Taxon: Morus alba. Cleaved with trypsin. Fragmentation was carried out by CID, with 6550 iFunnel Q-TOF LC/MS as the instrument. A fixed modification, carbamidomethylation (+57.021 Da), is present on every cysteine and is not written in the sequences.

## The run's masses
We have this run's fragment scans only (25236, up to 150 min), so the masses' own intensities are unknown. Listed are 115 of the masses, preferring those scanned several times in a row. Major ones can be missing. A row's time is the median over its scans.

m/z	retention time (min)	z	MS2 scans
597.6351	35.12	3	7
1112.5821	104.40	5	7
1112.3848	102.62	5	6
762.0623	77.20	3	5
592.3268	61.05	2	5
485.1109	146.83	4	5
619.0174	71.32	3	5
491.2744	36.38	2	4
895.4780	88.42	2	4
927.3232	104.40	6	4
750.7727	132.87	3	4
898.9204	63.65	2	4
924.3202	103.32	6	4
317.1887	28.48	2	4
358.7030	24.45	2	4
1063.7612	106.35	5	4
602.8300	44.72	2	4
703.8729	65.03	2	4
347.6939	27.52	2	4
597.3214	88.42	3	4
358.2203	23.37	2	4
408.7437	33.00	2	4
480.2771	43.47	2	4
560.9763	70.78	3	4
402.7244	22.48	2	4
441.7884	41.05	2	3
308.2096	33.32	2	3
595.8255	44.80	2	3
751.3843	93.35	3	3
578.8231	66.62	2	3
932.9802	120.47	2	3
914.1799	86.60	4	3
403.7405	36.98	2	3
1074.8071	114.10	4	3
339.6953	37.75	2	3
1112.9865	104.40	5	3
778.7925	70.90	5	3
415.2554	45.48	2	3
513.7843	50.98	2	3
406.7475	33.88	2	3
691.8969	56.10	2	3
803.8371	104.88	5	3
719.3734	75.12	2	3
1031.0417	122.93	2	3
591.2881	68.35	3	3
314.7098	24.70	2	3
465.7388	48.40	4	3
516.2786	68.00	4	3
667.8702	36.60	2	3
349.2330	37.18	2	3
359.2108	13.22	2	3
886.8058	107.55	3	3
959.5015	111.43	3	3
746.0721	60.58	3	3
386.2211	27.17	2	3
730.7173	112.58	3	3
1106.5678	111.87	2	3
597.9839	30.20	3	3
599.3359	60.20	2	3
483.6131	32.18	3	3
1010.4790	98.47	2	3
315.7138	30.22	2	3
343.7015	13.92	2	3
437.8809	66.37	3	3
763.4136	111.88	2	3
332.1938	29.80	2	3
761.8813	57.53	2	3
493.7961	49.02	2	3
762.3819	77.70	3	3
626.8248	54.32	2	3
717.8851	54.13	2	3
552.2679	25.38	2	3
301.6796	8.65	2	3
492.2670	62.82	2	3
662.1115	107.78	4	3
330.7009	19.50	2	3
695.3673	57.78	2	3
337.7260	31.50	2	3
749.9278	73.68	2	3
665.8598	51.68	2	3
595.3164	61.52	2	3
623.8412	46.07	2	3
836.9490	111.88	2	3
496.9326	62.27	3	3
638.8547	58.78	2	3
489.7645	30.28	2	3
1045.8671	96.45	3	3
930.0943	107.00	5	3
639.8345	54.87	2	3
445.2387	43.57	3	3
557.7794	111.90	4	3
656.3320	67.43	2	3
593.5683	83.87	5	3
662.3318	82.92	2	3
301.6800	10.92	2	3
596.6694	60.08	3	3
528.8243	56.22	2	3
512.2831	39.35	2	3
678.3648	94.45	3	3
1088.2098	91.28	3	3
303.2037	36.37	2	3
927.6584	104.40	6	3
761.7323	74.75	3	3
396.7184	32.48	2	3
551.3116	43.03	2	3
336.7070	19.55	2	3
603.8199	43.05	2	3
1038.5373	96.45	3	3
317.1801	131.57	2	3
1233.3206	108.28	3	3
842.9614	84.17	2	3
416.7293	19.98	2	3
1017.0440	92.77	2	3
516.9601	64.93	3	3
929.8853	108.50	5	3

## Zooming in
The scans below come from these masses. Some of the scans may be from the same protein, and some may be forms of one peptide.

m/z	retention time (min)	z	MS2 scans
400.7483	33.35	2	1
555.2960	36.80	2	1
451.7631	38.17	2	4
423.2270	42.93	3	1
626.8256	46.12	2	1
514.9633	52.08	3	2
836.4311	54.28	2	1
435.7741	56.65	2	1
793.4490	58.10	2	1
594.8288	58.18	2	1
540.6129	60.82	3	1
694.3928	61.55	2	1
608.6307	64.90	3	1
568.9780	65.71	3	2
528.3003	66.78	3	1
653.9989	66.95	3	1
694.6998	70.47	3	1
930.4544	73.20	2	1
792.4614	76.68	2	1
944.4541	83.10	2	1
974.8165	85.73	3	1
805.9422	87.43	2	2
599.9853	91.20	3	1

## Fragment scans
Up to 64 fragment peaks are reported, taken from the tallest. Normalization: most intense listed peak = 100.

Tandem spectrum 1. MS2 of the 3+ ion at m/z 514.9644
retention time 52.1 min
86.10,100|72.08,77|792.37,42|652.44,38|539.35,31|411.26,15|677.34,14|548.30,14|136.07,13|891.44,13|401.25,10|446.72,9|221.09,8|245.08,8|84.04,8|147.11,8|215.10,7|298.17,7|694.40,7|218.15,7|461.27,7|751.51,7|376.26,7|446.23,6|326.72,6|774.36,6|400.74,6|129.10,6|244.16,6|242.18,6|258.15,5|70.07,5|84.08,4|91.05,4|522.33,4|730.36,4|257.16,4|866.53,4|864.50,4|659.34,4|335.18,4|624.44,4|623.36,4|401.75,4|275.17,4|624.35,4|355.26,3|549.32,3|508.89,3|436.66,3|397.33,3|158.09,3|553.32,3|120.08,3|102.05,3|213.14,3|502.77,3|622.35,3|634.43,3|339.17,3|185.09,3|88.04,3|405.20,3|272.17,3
Candidate: KLPSILVDESSVQK 99%
From: Proteasome subunit alpha type (L484_009634, W9R4F2, Morus notabilis)
Interpreted peaks:
y1 +K: 147.11
y2 +Q: 275.17
y4 +SV: 461.27
y5 +S: 548.30
y6 +E: 677.34
y6 2+: 339.17
y7 +D: 792.37
y8 +V: 891.44
y8 2+: 446.23
y9 2+ +L: 502.77
b2 +KL: 242.18
b5 +PSI: 539.35
b6 +L: 652.44
b6 2+: 326.72
b7 +V: 751.51
b7 2+: 376.26
b8 +D: 866.53
y1-H2O: 129.10
y2-H2O: 257.16
y2-NH3: 258.15
y6-H2O: 659.34
y7-H2O: 774.36
b5-NH3: 522.33
b6-H2O: 634.43
a6: 624.44
internal-PS: 185.09
internal-DE: 245.08
internal-LPS: 298.17
internal-LPSI: 411.26
imm P: 70.07
imm V: 72.08
imm E-H2O: 84.04
imm K-NH3: 84.08
imm L/I: 86.10
imm D: 88.04
imm E: 102.05

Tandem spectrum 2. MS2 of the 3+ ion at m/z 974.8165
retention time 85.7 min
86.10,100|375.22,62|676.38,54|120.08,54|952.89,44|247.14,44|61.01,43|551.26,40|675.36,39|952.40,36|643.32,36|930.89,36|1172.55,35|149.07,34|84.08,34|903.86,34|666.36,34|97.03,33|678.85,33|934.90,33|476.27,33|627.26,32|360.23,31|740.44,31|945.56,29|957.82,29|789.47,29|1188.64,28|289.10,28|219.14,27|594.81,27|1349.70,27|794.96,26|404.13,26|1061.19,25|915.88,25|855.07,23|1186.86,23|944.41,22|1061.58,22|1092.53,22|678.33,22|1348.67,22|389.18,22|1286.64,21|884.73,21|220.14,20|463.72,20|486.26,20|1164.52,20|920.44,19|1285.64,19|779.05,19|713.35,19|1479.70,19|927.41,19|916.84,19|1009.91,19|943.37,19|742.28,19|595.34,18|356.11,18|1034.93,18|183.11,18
Candidate: FVLPENANTDAISAMCQDGVLTVTVEK 90%
From: SHSP domain-containing protein (L484_003777, W9QZZ7, Morus notabilis)
Interpreted peaks:
y3 +VEK: 375.22
y4 +T: 476.27
y6 +TV: 676.38
y7 +L: 789.47
y9 +GV: 945.56
y11 +QD: 1188.64
y12 +C: 1348.67
y13 +M: 1479.70
y24 3+: 855.07
b2 +FV: 247.14
b3 +L: 360.23
b11: 1172.55
b12 +I: 1285.64
a2: 219.14
imm K-NH3: 84.08
imm L/I: 86.10
imm F: 120.08
b12 13C: 1286.64

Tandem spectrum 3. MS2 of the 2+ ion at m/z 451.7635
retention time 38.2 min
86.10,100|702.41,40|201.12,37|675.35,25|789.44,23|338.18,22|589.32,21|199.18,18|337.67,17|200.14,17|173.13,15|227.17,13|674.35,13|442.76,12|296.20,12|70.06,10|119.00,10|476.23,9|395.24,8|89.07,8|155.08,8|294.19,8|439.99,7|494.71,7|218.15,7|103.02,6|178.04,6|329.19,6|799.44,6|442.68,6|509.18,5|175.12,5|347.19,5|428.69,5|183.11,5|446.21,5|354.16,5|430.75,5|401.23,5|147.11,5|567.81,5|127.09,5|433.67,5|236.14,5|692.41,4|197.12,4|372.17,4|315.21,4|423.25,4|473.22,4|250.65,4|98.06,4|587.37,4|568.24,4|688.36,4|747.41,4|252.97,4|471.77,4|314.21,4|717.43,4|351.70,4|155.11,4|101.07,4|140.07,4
Candidate: LSIIEEAK 99%
From: 40S ribosomal protein S4 (L484_006934, W9QN52, Morus notabilis)
Interpreted peaks:
y1 +K: 147.11
y2 +A: 218.15
y3 +E: 347.19
y4 +E: 476.23
y5 +I: 589.32
y6 +I: 702.41
y7 +S: 789.44
b2 +LS: 201.12
b3 +I: 314.21
y2-H2O: 200.14
b2-H2O: 183.11
b3-H2O: 296.20
a2: 173.13
prec-H2O 2+: 442.76
internal-II-CO: 199.18
internal-II: 227.17
imm L/I: 86.10

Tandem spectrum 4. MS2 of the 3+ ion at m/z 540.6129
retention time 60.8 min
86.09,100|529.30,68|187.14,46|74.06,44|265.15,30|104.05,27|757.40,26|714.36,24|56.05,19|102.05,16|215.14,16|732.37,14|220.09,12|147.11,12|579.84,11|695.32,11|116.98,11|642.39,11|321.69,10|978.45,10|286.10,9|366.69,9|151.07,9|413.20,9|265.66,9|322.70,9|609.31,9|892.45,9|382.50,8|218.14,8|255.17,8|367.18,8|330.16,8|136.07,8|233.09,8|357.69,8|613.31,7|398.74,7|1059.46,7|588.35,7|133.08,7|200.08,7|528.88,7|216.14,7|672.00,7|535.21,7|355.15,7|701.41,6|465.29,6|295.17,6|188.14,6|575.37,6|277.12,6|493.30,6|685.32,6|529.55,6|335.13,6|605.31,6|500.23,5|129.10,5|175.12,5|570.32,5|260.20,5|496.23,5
Candidate: TILSSETMDIPEGVK 90%
From: 60S ribosomal protein L9 (L484_000672, W9SMP3, Morus notabilis)
Interpreted peaks:
y1 +K: 147.11
y1 2+: 74.06
y5: 529.30
y5 2+: 265.15
y6 2+ +I: 321.69
y7 +D: 757.40
b2 +TI: 215.14
b7: 732.37
b9 +MD: 978.45
y1-H2O: 129.10
b6-H2O: 613.31
b7-H2O: 714.36
a2: 187.14
internal-TM: 233.09
imm L/I: 86.09
imm E: 102.05
imm M: 104.05

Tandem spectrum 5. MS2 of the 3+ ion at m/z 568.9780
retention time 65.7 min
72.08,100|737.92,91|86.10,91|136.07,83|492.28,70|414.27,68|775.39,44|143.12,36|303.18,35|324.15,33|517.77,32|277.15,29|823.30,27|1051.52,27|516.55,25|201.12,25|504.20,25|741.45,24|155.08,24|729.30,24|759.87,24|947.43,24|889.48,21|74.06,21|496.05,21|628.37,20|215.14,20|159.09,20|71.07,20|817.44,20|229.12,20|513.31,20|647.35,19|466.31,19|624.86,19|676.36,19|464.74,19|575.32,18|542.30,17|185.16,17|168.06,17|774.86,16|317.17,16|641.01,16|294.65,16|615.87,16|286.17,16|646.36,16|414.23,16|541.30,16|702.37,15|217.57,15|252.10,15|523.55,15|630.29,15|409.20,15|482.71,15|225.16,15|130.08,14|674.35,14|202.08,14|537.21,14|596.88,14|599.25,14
Candidate: VAVGDVIYIEANSGAVK 90%
From: RuvB-like helicase (L484_009480, W9QZR4, Morus notabilis)
Interpreted peaks:
y1 2+ +K: 74.06
y6: 575.32
y7 +A: 646.36
y8 +E: 775.39
b6: 541.30
b8 +IY: 817.44
a2: 143.12
imm V: 72.08
imm L/I: 86.10
imm Y: 136.07

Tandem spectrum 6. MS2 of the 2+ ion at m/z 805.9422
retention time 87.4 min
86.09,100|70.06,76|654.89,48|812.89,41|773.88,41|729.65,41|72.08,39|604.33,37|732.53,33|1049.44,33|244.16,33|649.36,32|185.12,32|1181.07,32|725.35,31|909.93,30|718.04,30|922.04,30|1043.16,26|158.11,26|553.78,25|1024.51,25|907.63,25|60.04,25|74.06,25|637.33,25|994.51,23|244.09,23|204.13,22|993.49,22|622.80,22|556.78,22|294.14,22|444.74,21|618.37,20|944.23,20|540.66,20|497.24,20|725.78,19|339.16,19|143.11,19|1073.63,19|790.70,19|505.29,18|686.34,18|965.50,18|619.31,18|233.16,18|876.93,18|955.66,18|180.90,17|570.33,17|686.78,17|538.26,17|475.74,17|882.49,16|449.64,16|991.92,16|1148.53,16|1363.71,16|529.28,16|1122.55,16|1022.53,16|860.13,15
Candidate: no reliable match

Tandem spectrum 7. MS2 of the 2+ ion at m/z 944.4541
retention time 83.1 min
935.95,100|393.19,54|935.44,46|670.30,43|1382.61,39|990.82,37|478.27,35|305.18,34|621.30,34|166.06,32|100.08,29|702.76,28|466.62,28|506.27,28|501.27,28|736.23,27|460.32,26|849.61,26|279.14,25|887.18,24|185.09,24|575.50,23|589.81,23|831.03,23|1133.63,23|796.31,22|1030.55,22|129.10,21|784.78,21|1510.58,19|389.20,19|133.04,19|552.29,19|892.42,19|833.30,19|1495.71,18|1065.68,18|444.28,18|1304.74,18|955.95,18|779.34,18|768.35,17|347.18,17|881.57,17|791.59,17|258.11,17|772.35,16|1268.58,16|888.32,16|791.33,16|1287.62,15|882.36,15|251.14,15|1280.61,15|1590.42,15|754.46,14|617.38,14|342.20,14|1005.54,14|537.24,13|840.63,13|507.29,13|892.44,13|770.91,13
Candidate: [Formyl]-HLNLDFDLITDEETGK 90%
From: 60S ribosomal protein L9 (L484_000672, W9SMP3, Morus notabilis)
Interpreted peaks:
y3 +TGK: 305.18
y7: 779.34
y8 +I: 892.42
y12: 1382.61
y13 +L: 1495.71
b1 +[Formyl]-H: 166.06
b2 +L: 279.14
b3 +N: 393.19
b4 +L: 506.27
b5 +D: 621.30
b6 +F: 768.35
prec-H2O 2+: 935.44
prec-NH3 2+: 935.95
internal-DLI: 342.20

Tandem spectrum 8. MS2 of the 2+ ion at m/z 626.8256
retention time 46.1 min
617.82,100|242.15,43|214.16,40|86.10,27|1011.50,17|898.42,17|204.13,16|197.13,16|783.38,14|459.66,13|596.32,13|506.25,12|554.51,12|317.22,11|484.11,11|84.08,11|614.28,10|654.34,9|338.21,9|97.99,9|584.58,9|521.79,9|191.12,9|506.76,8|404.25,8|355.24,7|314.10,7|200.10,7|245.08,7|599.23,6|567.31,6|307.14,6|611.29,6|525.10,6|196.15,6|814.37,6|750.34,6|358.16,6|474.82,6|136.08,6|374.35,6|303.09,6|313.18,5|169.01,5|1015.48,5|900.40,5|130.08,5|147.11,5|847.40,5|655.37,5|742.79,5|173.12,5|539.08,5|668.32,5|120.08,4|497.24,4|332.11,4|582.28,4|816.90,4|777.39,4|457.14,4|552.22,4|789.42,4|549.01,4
Candidate: unknown

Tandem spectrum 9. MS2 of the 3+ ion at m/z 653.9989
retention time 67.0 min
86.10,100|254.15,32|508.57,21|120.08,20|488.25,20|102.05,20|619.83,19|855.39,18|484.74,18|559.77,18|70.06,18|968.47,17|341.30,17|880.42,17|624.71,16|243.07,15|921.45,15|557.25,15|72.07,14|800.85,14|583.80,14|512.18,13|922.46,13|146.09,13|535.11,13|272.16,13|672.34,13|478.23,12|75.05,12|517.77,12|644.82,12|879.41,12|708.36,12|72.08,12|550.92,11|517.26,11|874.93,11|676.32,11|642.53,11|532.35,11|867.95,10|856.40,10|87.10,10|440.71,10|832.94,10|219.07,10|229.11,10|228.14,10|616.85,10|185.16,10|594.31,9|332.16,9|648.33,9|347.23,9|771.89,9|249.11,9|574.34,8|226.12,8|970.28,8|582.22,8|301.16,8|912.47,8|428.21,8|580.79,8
Candidate: HLNLDFDLISDETSGKR 60%
From: a variant or close relative of 60S ribosomal protein L9 (L484_000672, W9SMP3, Morus notabilis), if the peptide is right
Interpreted peaks:
y8: 879.41
b7: 855.39
b8 +L: 968.47
b8 2+: 484.74
imm L/I: 86.10
imm E: 102.05
imm F: 120.08
imm L/I 13C: 87.10

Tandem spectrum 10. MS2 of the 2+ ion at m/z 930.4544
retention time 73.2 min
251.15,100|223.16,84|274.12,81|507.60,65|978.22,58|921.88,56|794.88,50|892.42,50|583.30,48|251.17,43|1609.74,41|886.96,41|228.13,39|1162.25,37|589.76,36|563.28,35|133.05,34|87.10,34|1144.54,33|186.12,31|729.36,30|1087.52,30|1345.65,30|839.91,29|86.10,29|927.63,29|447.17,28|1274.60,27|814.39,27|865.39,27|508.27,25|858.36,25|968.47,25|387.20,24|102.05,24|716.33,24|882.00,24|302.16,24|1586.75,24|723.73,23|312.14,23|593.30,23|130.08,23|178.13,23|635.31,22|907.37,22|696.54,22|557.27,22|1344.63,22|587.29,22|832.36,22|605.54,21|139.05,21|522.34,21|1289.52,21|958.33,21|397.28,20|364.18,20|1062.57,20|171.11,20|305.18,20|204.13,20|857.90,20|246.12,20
Compared with scan 7, the neutral mass is about 28.00 Da lighter. The peaks in common include that scan's y3 and y8. Moved by the same mass: that scan's b2 to 251.15, b5 to 593.30.
Candidate: HLNLDFDLITDEETGK 90%
From: 60S ribosomal protein L9 (L484_000672, W9SMP3, Morus notabilis)
Interpreted peaks:
y2 +GK: 204.13
y3 +T: 305.18
y8: 892.42
y14: 1609.74
b2 +HL: 251.15
b5 +NLD: 593.30
b8 +FDL: 968.47
y1-NH3: 130.08
y2-H2O: 186.12
b10-NH3 2+: 583.30
a2: 223.16
imm L/I: 86.10
imm E: 102.05

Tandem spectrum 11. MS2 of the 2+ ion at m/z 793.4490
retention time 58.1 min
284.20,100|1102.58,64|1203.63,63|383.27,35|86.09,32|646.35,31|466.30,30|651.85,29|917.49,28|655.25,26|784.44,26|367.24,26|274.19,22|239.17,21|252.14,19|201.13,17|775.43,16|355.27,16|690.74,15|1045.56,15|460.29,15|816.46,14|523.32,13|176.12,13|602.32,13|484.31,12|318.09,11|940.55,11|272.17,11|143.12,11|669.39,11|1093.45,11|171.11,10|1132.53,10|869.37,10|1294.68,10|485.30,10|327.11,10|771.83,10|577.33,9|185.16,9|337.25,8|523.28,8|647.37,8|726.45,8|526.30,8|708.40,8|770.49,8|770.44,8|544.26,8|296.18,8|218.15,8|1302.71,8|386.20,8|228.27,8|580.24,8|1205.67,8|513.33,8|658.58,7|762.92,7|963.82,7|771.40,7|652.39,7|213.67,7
Candidate: VALVTGGATGIGESVVR 99%
From: Xanthoxin dehydrogenase (L484_008603, W9RU72, Morus notabilis)
Interpreted peaks:
y2 +VR: 274.19
y4 +SV: 460.29
y6 +GE: 646.35
y8 +GI: 816.46
y9 +T: 917.49
y11 +GA: 1045.56
y11 2+: 523.28
y12 +G: 1102.58
y13 +T: 1203.63
y13 2+: 602.32
y14 +V: 1302.71
y14 2+: 651.85
y15 2+ +L: 708.40
b2 +VA: 171.11
b3 +L: 284.20
b4 +V: 383.27
b5 +T: 484.31
b8 +GGA: 669.39
b9 +T: 770.44
b11 +GI: 940.55
b5-H2O: 466.30
b6-H2O: 523.32
b15-H2O: 1294.68
a2: 143.12
a4: 355.27
prec-H2O 2+: 784.44
imm L/I: 86.09

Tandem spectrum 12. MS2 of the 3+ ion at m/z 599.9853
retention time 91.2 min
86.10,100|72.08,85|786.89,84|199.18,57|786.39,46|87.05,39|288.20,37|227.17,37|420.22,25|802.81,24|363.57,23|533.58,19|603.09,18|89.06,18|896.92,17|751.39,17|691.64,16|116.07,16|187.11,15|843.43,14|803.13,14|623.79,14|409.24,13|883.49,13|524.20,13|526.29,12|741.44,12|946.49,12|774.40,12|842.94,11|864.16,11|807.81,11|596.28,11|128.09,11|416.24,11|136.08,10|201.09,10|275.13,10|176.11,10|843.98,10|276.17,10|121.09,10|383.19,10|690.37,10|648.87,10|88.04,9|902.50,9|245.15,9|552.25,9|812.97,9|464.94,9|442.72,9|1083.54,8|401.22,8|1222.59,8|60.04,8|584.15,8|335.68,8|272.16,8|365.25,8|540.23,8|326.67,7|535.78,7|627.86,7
Candidate: no peptide assigned

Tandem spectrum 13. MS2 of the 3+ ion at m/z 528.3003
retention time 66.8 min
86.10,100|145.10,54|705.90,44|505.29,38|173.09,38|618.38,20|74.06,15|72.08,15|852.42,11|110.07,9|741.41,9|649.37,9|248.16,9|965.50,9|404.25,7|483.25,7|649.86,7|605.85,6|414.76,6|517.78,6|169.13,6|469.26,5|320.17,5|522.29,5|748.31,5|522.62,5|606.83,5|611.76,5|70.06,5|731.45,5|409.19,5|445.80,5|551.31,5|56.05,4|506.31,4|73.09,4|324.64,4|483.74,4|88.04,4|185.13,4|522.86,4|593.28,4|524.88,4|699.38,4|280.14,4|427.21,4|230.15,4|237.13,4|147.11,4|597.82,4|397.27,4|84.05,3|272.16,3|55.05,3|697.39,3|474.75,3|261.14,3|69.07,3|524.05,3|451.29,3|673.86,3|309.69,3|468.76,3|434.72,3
Candidate: TALSHVENLITGVTK 99%
From: 60S ribosomal protein L9 (L484_000672, W9SMP3, Morus notabilis)
Interpreted peaks:
y1 2+ +K: 74.06
y2 +T: 248.16
y4 +GV: 404.25
y5 +T: 505.29
y6 +I: 618.38
y6 2+: 309.69
y11 2+: 605.85
y13 2+ +LS: 705.90
y14 2+ +A: 741.41
b2 +TA: 173.09
b8: 852.42
b9 +L: 965.50
b9 2+: 483.25
y2-H2O: 230.15
y13-NH3 2+: 697.39
b9-NH3 2+: 474.75
a2: 145.10
prec-H2O 3+: 522.29
prec-NH3 3+: 522.62
internal-AL: 185.13
internal-ALS: 272.16
imm V: 72.08
imm L/I: 86.10
imm H: 110.07

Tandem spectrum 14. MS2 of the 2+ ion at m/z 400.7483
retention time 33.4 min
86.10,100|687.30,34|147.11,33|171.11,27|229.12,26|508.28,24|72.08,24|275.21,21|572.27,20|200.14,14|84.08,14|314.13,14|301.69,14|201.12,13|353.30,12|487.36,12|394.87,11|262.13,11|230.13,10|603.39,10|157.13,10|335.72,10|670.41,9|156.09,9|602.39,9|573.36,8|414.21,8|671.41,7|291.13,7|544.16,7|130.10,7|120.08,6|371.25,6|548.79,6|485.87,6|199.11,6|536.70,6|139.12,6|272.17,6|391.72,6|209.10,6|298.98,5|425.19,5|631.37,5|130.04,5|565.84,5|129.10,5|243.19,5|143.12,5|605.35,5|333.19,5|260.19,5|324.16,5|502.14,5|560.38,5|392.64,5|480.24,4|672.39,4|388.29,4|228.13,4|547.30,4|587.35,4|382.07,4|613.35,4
Candidate: [Formyl]-GIDVIKK 85%
From: Glutamine synthetase (L484_001109, W9SNP7, Morus notabilis)
Interpreted peaks:
y1 +K: 147.11
y2 +K: 275.21
y3 +I: 388.29
y4 +V: 487.36
y5 +D: 602.39
y5 2+: 301.69
b2 +[Formyl]-GI: 199.11
b3 +D: 314.13
y3-NH3: 371.25
a2: 171.11
internal-ID: 229.12
imm V: 72.08
imm K-NH3: 84.08
imm L/I: 86.10

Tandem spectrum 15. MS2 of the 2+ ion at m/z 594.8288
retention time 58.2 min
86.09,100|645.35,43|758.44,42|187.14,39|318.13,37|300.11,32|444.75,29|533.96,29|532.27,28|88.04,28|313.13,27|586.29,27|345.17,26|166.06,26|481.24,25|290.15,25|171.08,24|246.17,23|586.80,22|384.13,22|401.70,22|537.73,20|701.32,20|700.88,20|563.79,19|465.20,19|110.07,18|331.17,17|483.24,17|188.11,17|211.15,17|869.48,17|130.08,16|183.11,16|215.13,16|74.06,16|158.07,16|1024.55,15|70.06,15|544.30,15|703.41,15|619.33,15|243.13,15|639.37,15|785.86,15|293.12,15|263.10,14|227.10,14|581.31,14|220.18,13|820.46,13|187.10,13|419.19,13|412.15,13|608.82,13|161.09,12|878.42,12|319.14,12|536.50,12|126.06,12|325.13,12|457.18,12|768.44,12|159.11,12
Candidate: TSEILLLDER 99%
From: DUF7725 domain-containing protein (L484_002581, W9QXQ0, Morus notabilis)
Interpreted peaks:
y3 +DER: 419.19
y4 +L: 532.27
y5 +L: 645.35
y6 +L: 758.44
b3 +TSE: 318.13
b5 +IL: 544.30
b2-H2O: 171.08
b3-H2O: 300.11
b6-H2O: 639.37
a1: 74.06
a2: 161.09
imm L/I: 86.09

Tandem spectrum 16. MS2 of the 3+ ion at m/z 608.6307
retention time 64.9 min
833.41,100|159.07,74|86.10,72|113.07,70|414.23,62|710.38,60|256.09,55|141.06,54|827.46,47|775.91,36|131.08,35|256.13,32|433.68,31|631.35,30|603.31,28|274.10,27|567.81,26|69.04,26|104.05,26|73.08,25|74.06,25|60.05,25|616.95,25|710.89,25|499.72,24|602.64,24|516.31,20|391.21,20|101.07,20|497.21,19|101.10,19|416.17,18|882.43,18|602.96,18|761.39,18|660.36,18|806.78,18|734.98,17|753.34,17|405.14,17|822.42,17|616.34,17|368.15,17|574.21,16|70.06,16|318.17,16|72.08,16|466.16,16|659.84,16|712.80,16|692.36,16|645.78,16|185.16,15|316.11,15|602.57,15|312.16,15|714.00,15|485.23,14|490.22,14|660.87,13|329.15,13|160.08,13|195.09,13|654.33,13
Candidate: GTDMTSPHGIPVDLLDR 90%
From: RuvB-like helicase (L484_009480, W9QZR4, Morus notabilis)
Interpreted peaks:
y4: 516.31
y5 +D: 631.35
y7 +PV: 827.46
y7 2+: 414.23
y10 2+ +HGI: 567.81
y11 2+ +P: 616.34
y13 2+ +TS: 710.38
y14 2+ +M: 775.91
y15 2+ +D: 833.41
b2 +GT: 159.07
b3 +D: 274.10
b4 +M: 405.14
b2-H2O: 141.06
b3-H2O: 256.09
b9-H2O 2+: 433.68
b10-H2O 2+: 490.22
prec-H2O 3+: 602.64
prec-NH3 3+: 602.96
internal-HG: 195.09
internal-PVD: 312.16
imm P: 70.06
imm V: 72.08
imm L/I: 86.10
imm M: 104.05

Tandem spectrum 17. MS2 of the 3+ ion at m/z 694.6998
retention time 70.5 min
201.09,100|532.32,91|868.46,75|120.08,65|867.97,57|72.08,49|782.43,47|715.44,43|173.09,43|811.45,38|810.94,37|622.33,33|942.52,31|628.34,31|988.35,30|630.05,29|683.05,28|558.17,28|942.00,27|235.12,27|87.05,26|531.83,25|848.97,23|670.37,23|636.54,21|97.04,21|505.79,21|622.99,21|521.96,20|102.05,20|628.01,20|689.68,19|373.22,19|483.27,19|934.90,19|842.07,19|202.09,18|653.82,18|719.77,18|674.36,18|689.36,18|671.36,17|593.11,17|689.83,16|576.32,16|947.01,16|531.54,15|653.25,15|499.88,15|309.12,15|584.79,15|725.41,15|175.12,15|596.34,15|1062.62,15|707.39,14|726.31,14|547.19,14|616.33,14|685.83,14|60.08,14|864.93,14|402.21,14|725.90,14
Candidate: AEFNGPQFEPHITVVGAIR 90%
From: Cyclic phosphodiesterase (L484_005081, W9QQY5, Morus notabilis)
Interpreted peaks:
y1 +R: 175.12
y7: 715.44
y10 +PHI: 1062.62
y10 2+: 531.83
y11 2+ +E: 596.34
y14 2+ +PQF: 782.43
y15 2+ +G: 810.94
y16 2+ +N: 867.97
b2 +AE: 201.09
b7-H2O: 726.31
a2: 173.09
imm V: 72.08
imm N: 87.05
imm E: 102.05
imm F: 120.08

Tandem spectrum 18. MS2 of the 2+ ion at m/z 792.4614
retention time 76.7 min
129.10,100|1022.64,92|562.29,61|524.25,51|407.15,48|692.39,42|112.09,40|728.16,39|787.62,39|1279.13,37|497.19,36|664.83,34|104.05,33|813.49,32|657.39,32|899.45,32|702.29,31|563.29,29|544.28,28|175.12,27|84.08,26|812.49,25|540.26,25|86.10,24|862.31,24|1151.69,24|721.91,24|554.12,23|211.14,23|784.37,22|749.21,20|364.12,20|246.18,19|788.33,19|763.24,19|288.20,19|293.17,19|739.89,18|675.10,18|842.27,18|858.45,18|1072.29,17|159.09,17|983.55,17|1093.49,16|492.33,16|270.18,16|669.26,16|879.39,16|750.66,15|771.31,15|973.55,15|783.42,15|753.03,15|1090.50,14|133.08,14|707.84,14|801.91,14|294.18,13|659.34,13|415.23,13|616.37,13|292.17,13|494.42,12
Candidate: [Formyl]-LYKEPIPVTQLVR 80%
From: Proteasome subunit alpha type (L484_009634, W9R4F2, Morus notabilis), if the peptide is right
Interpreted peaks:
y1 +R: 175.12
y5: 616.37
y7 +PV: 812.49
y9 +PI: 1022.64
y10 +E: 1151.69
y12 2+ +YK: 721.91
b4: 562.29
b5 +P: 659.34
b3-H2O: 415.23
b4-H2O: 544.28
imm L/I: 86.10
imm R-NH3: 112.09

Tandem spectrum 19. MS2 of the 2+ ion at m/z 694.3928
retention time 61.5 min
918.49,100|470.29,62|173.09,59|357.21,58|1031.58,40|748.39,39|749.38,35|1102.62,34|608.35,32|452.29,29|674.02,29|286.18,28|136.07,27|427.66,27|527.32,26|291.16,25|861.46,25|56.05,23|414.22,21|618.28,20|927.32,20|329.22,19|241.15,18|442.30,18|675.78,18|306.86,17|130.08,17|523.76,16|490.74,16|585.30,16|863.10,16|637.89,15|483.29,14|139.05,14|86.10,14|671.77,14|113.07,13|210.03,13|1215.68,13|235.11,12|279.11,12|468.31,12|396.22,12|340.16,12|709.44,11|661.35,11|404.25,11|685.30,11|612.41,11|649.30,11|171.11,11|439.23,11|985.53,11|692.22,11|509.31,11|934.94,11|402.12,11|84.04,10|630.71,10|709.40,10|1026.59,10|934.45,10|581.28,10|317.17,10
Candidate: TALALGISQELGSK 99%
From: RuvB-like helicase (L484_009480, W9QZR4, Morus notabilis)
Interpreted peaks:
y3 +GSK: 291.16
y4 +L: 404.25
y6 +QE: 661.35
y7 +S: 748.39
y8 +I: 861.46
y9 +G: 918.49
y10 +L: 1031.58
y11 +A: 1102.62
y12 +L: 1215.68
y12 2+: 608.35
b2 +TA: 173.09
b3 +L: 286.18
b4 +A: 357.21
b5 +L: 470.29
b6 +G: 527.32
b5-H2O: 452.29
b6-H2O: 509.31
internal-LG: 171.11
imm E-H2O: 84.04
imm L/I: 86.10

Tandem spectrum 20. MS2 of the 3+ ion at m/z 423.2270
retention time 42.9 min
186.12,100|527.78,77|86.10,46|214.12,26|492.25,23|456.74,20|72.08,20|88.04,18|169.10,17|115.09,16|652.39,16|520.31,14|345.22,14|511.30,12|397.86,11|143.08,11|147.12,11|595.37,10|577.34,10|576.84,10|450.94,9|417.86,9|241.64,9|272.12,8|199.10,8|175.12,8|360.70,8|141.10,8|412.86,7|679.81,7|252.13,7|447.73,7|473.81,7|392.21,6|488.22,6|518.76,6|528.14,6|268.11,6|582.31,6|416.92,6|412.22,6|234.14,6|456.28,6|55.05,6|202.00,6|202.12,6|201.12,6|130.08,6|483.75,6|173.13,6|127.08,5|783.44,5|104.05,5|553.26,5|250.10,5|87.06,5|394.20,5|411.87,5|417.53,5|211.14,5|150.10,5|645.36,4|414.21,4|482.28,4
Candidate: NVAAEMGLHGIR 99%
From: Xanthoxin dehydrogenase (L484_008603, W9RU72, Morus notabilis)
Interpreted peaks:
y1 +R: 175.12
y3 +GI: 345.22
y4 +H: 482.28
y4 2+: 241.64
y5 +L: 595.37
y6 +G: 652.39
y7 +M: 783.44
y8 2+ +E: 456.74
y9 2+ +A: 492.25
y10 2+ +A: 527.78
b2 +NV: 214.12
y8-H2O 2+: 447.73
y9-NH3 2+: 483.75
y10-H2O 2+: 518.76
a1: 87.06
a2: 186.12
internal-AA-CO: 115.09
internal-AA: 143.08
internal-AAE: 272.12
imm V: 72.08
imm L/I: 86.10
imm M: 104.05

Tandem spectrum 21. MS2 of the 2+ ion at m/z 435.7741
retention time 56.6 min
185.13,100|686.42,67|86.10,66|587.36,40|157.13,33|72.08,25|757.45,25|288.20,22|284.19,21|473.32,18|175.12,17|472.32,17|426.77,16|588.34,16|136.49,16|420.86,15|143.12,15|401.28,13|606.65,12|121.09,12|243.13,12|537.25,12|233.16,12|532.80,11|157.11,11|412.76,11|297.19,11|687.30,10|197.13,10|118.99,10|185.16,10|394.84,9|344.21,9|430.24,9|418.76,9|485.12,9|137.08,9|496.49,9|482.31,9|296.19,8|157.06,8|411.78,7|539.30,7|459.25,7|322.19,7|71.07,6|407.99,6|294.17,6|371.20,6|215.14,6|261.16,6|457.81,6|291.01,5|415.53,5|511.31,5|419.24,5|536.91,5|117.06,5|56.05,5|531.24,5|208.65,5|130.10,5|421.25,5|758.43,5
Candidate: LAVDAILR 99%
From: Ubiquitin carboxyl-terminal hydrolase (L484_006614, W9SJP3, Morus notabilis)
Interpreted peaks:
y1 +R: 175.12
y2 +L: 288.20
y3 +I: 401.28
y4 +A: 472.32
y5 +D: 587.36
y6 +V: 686.42
y7 +A: 757.45
b2 +LA: 185.13
b3 +V: 284.19
y1-H2O: 157.11
a2: 157.13
prec-H2O 2+: 426.77
imm V: 72.08
imm L/I: 86.10

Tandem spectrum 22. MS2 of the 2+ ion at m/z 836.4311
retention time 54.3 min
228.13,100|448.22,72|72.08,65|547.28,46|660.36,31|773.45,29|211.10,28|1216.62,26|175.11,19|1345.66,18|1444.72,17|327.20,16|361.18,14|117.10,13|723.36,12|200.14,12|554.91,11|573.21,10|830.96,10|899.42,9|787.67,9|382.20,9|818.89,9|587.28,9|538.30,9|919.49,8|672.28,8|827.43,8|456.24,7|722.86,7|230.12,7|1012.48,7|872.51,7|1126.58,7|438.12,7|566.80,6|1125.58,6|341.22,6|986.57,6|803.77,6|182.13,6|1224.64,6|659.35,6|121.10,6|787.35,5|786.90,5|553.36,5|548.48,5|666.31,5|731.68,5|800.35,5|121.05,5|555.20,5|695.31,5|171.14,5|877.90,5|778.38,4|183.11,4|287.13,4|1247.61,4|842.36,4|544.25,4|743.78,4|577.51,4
Candidate: VQVEDDNVLLVSGER 99%
From: SHSP domain-containing protein (L484_003777, W9QZZ7, Morus notabilis)
Interpreted peaks:
y3 +GER: 361.18
y4 +S: 448.22
y5 +V: 547.28
y6 +L: 660.36
y7 +L: 773.45
y8 +V: 872.51
y9 +N: 986.57
y11 +DD: 1216.62
y12 +E: 1345.66
y13 +V: 1444.72
y13 2+: 722.86
y14 2+ +Q: 786.90
b2 +VQ: 228.13
b3 +V: 327.20
b4 +E: 456.24
b7 +DDN: 800.35
b8 +V: 899.42
b9 +L: 1012.48
b10 +L: 1125.58
b11 +V: 1224.64
y2-NH3: 287.13
y14-NH3 2+: 778.38
b2-NH3: 211.10
a2: 200.14
prec-H2O 2+: 827.43
imm V: 72.08
y13 2+ 13C: 723.36
b10 13C: 1126.58

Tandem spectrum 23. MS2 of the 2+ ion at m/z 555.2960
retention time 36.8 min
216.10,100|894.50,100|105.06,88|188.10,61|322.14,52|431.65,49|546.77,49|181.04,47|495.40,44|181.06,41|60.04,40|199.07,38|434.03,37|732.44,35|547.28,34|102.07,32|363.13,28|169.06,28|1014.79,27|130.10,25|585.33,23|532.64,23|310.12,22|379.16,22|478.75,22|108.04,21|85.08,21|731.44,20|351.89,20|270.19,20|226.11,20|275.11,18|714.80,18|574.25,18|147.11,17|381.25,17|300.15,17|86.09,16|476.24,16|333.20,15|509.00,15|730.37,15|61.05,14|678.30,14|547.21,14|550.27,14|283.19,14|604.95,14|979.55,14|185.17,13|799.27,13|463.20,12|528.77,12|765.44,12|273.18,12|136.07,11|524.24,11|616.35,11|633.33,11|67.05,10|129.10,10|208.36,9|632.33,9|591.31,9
Candidate: no confident match

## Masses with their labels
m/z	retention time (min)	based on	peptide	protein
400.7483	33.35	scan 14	[Formyl]-GIDVIKK	Glutamine synthetase (W9SNP7)
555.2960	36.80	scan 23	unknown	-
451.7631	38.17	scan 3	LSIIEEAK	40S ribosomal protein S4 (W9QN52)
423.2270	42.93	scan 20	NVAAEMGLHGIR	Xanthoxin dehydrogenase (W9RU72)
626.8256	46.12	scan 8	unknown	-
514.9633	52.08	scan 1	KLPSILVDESSVQK	Proteasome subunit alpha type (W9R4F2)
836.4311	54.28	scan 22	VQVEDDNVLLVSGER	SHSP domain-containing protein (W9QZZ7)
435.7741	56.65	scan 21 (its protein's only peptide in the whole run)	LAVDAILR	Ubiquitin carboxyl-terminal hydrolase (W9SJP3) (rests on one peptide)
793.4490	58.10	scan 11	VALVTGGATGIGESVVR	Xanthoxin dehydrogenase (W9RU72)
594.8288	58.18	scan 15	TSEILLLDER	DUF7725 domain-containing protein (W9QXQ0)
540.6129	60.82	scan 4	TILSSETMDIPEGVK	60S ribosomal protein L9 (W9SMP3)
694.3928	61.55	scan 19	TALALGISQELGSK	RuvB-like helicase (W9QZR4)
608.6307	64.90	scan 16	GTDMTSPHGIPVDLLDR	RuvB-like helicase (W9QZR4)
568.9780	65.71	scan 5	VAVGDVIYIEANSGAVK	RuvB-like helicase (W9QZR4)
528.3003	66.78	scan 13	TALSHVENLITGVTK	60S ribosomal protein L9 (W9SMP3)
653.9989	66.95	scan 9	HLNLDFDLISDETSGKR (uncertain)	a variant or close relative of 60S ribosomal protein L9 (W9SMP3), if the peptide is right
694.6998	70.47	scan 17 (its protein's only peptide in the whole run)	AEFNGPQFEPHITVVGAIR	Cyclic phosphodiesterase (W9QQY5) (rests on one peptide)
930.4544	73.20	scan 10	HLNLDFDLITDEETGK	60S ribosomal protein L9 (W9SMP3)
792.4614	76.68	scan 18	[Formyl]-LYKEPIPVTQLVR (uncertain)	Proteasome subunit alpha type (W9R4F2), if the peptide is right
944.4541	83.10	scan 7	[Formyl]-HLNLDFDLITDEETGK	60S ribosomal protein L9 (W9SMP3)
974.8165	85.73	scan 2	FVLPENANTDAISAMCQDGVLTVTVEK	SHSP domain-containing protein (W9QZZ7)
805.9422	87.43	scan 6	unknown	-
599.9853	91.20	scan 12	unknown	-

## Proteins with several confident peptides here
- Scans 2 and 22: 2 peptides of SHSP domain-containing protein (L484_003777, W9QZZ7, Morus notabilis). These scans cover residues 77-91 and 116-142 of its 159 residues.
- Scans 4, 7, 10 and 13: 3 peptides of 60S ribosomal protein L9 (L484_000672, W9SMP3, Morus notabilis). These scans cover residues 3-17, 40-55 and 75-89 of its 194 residues. Scan 9 may belong here too.
- Scans 5, 16 and 19: 3 peptides of RuvB-like helicase (L484_009480, W9QZR4, Morus notabilis). These scans cover residues 80-93, 183-199 and 338-354 of its 430 residues.
- Scans 11 and 20: 2 peptides of Xanthoxin dehydrogenase (L484_008603, W9RU72, Morus notabilis). These scans cover residues 21-37 and 182-193 of its 281 residues.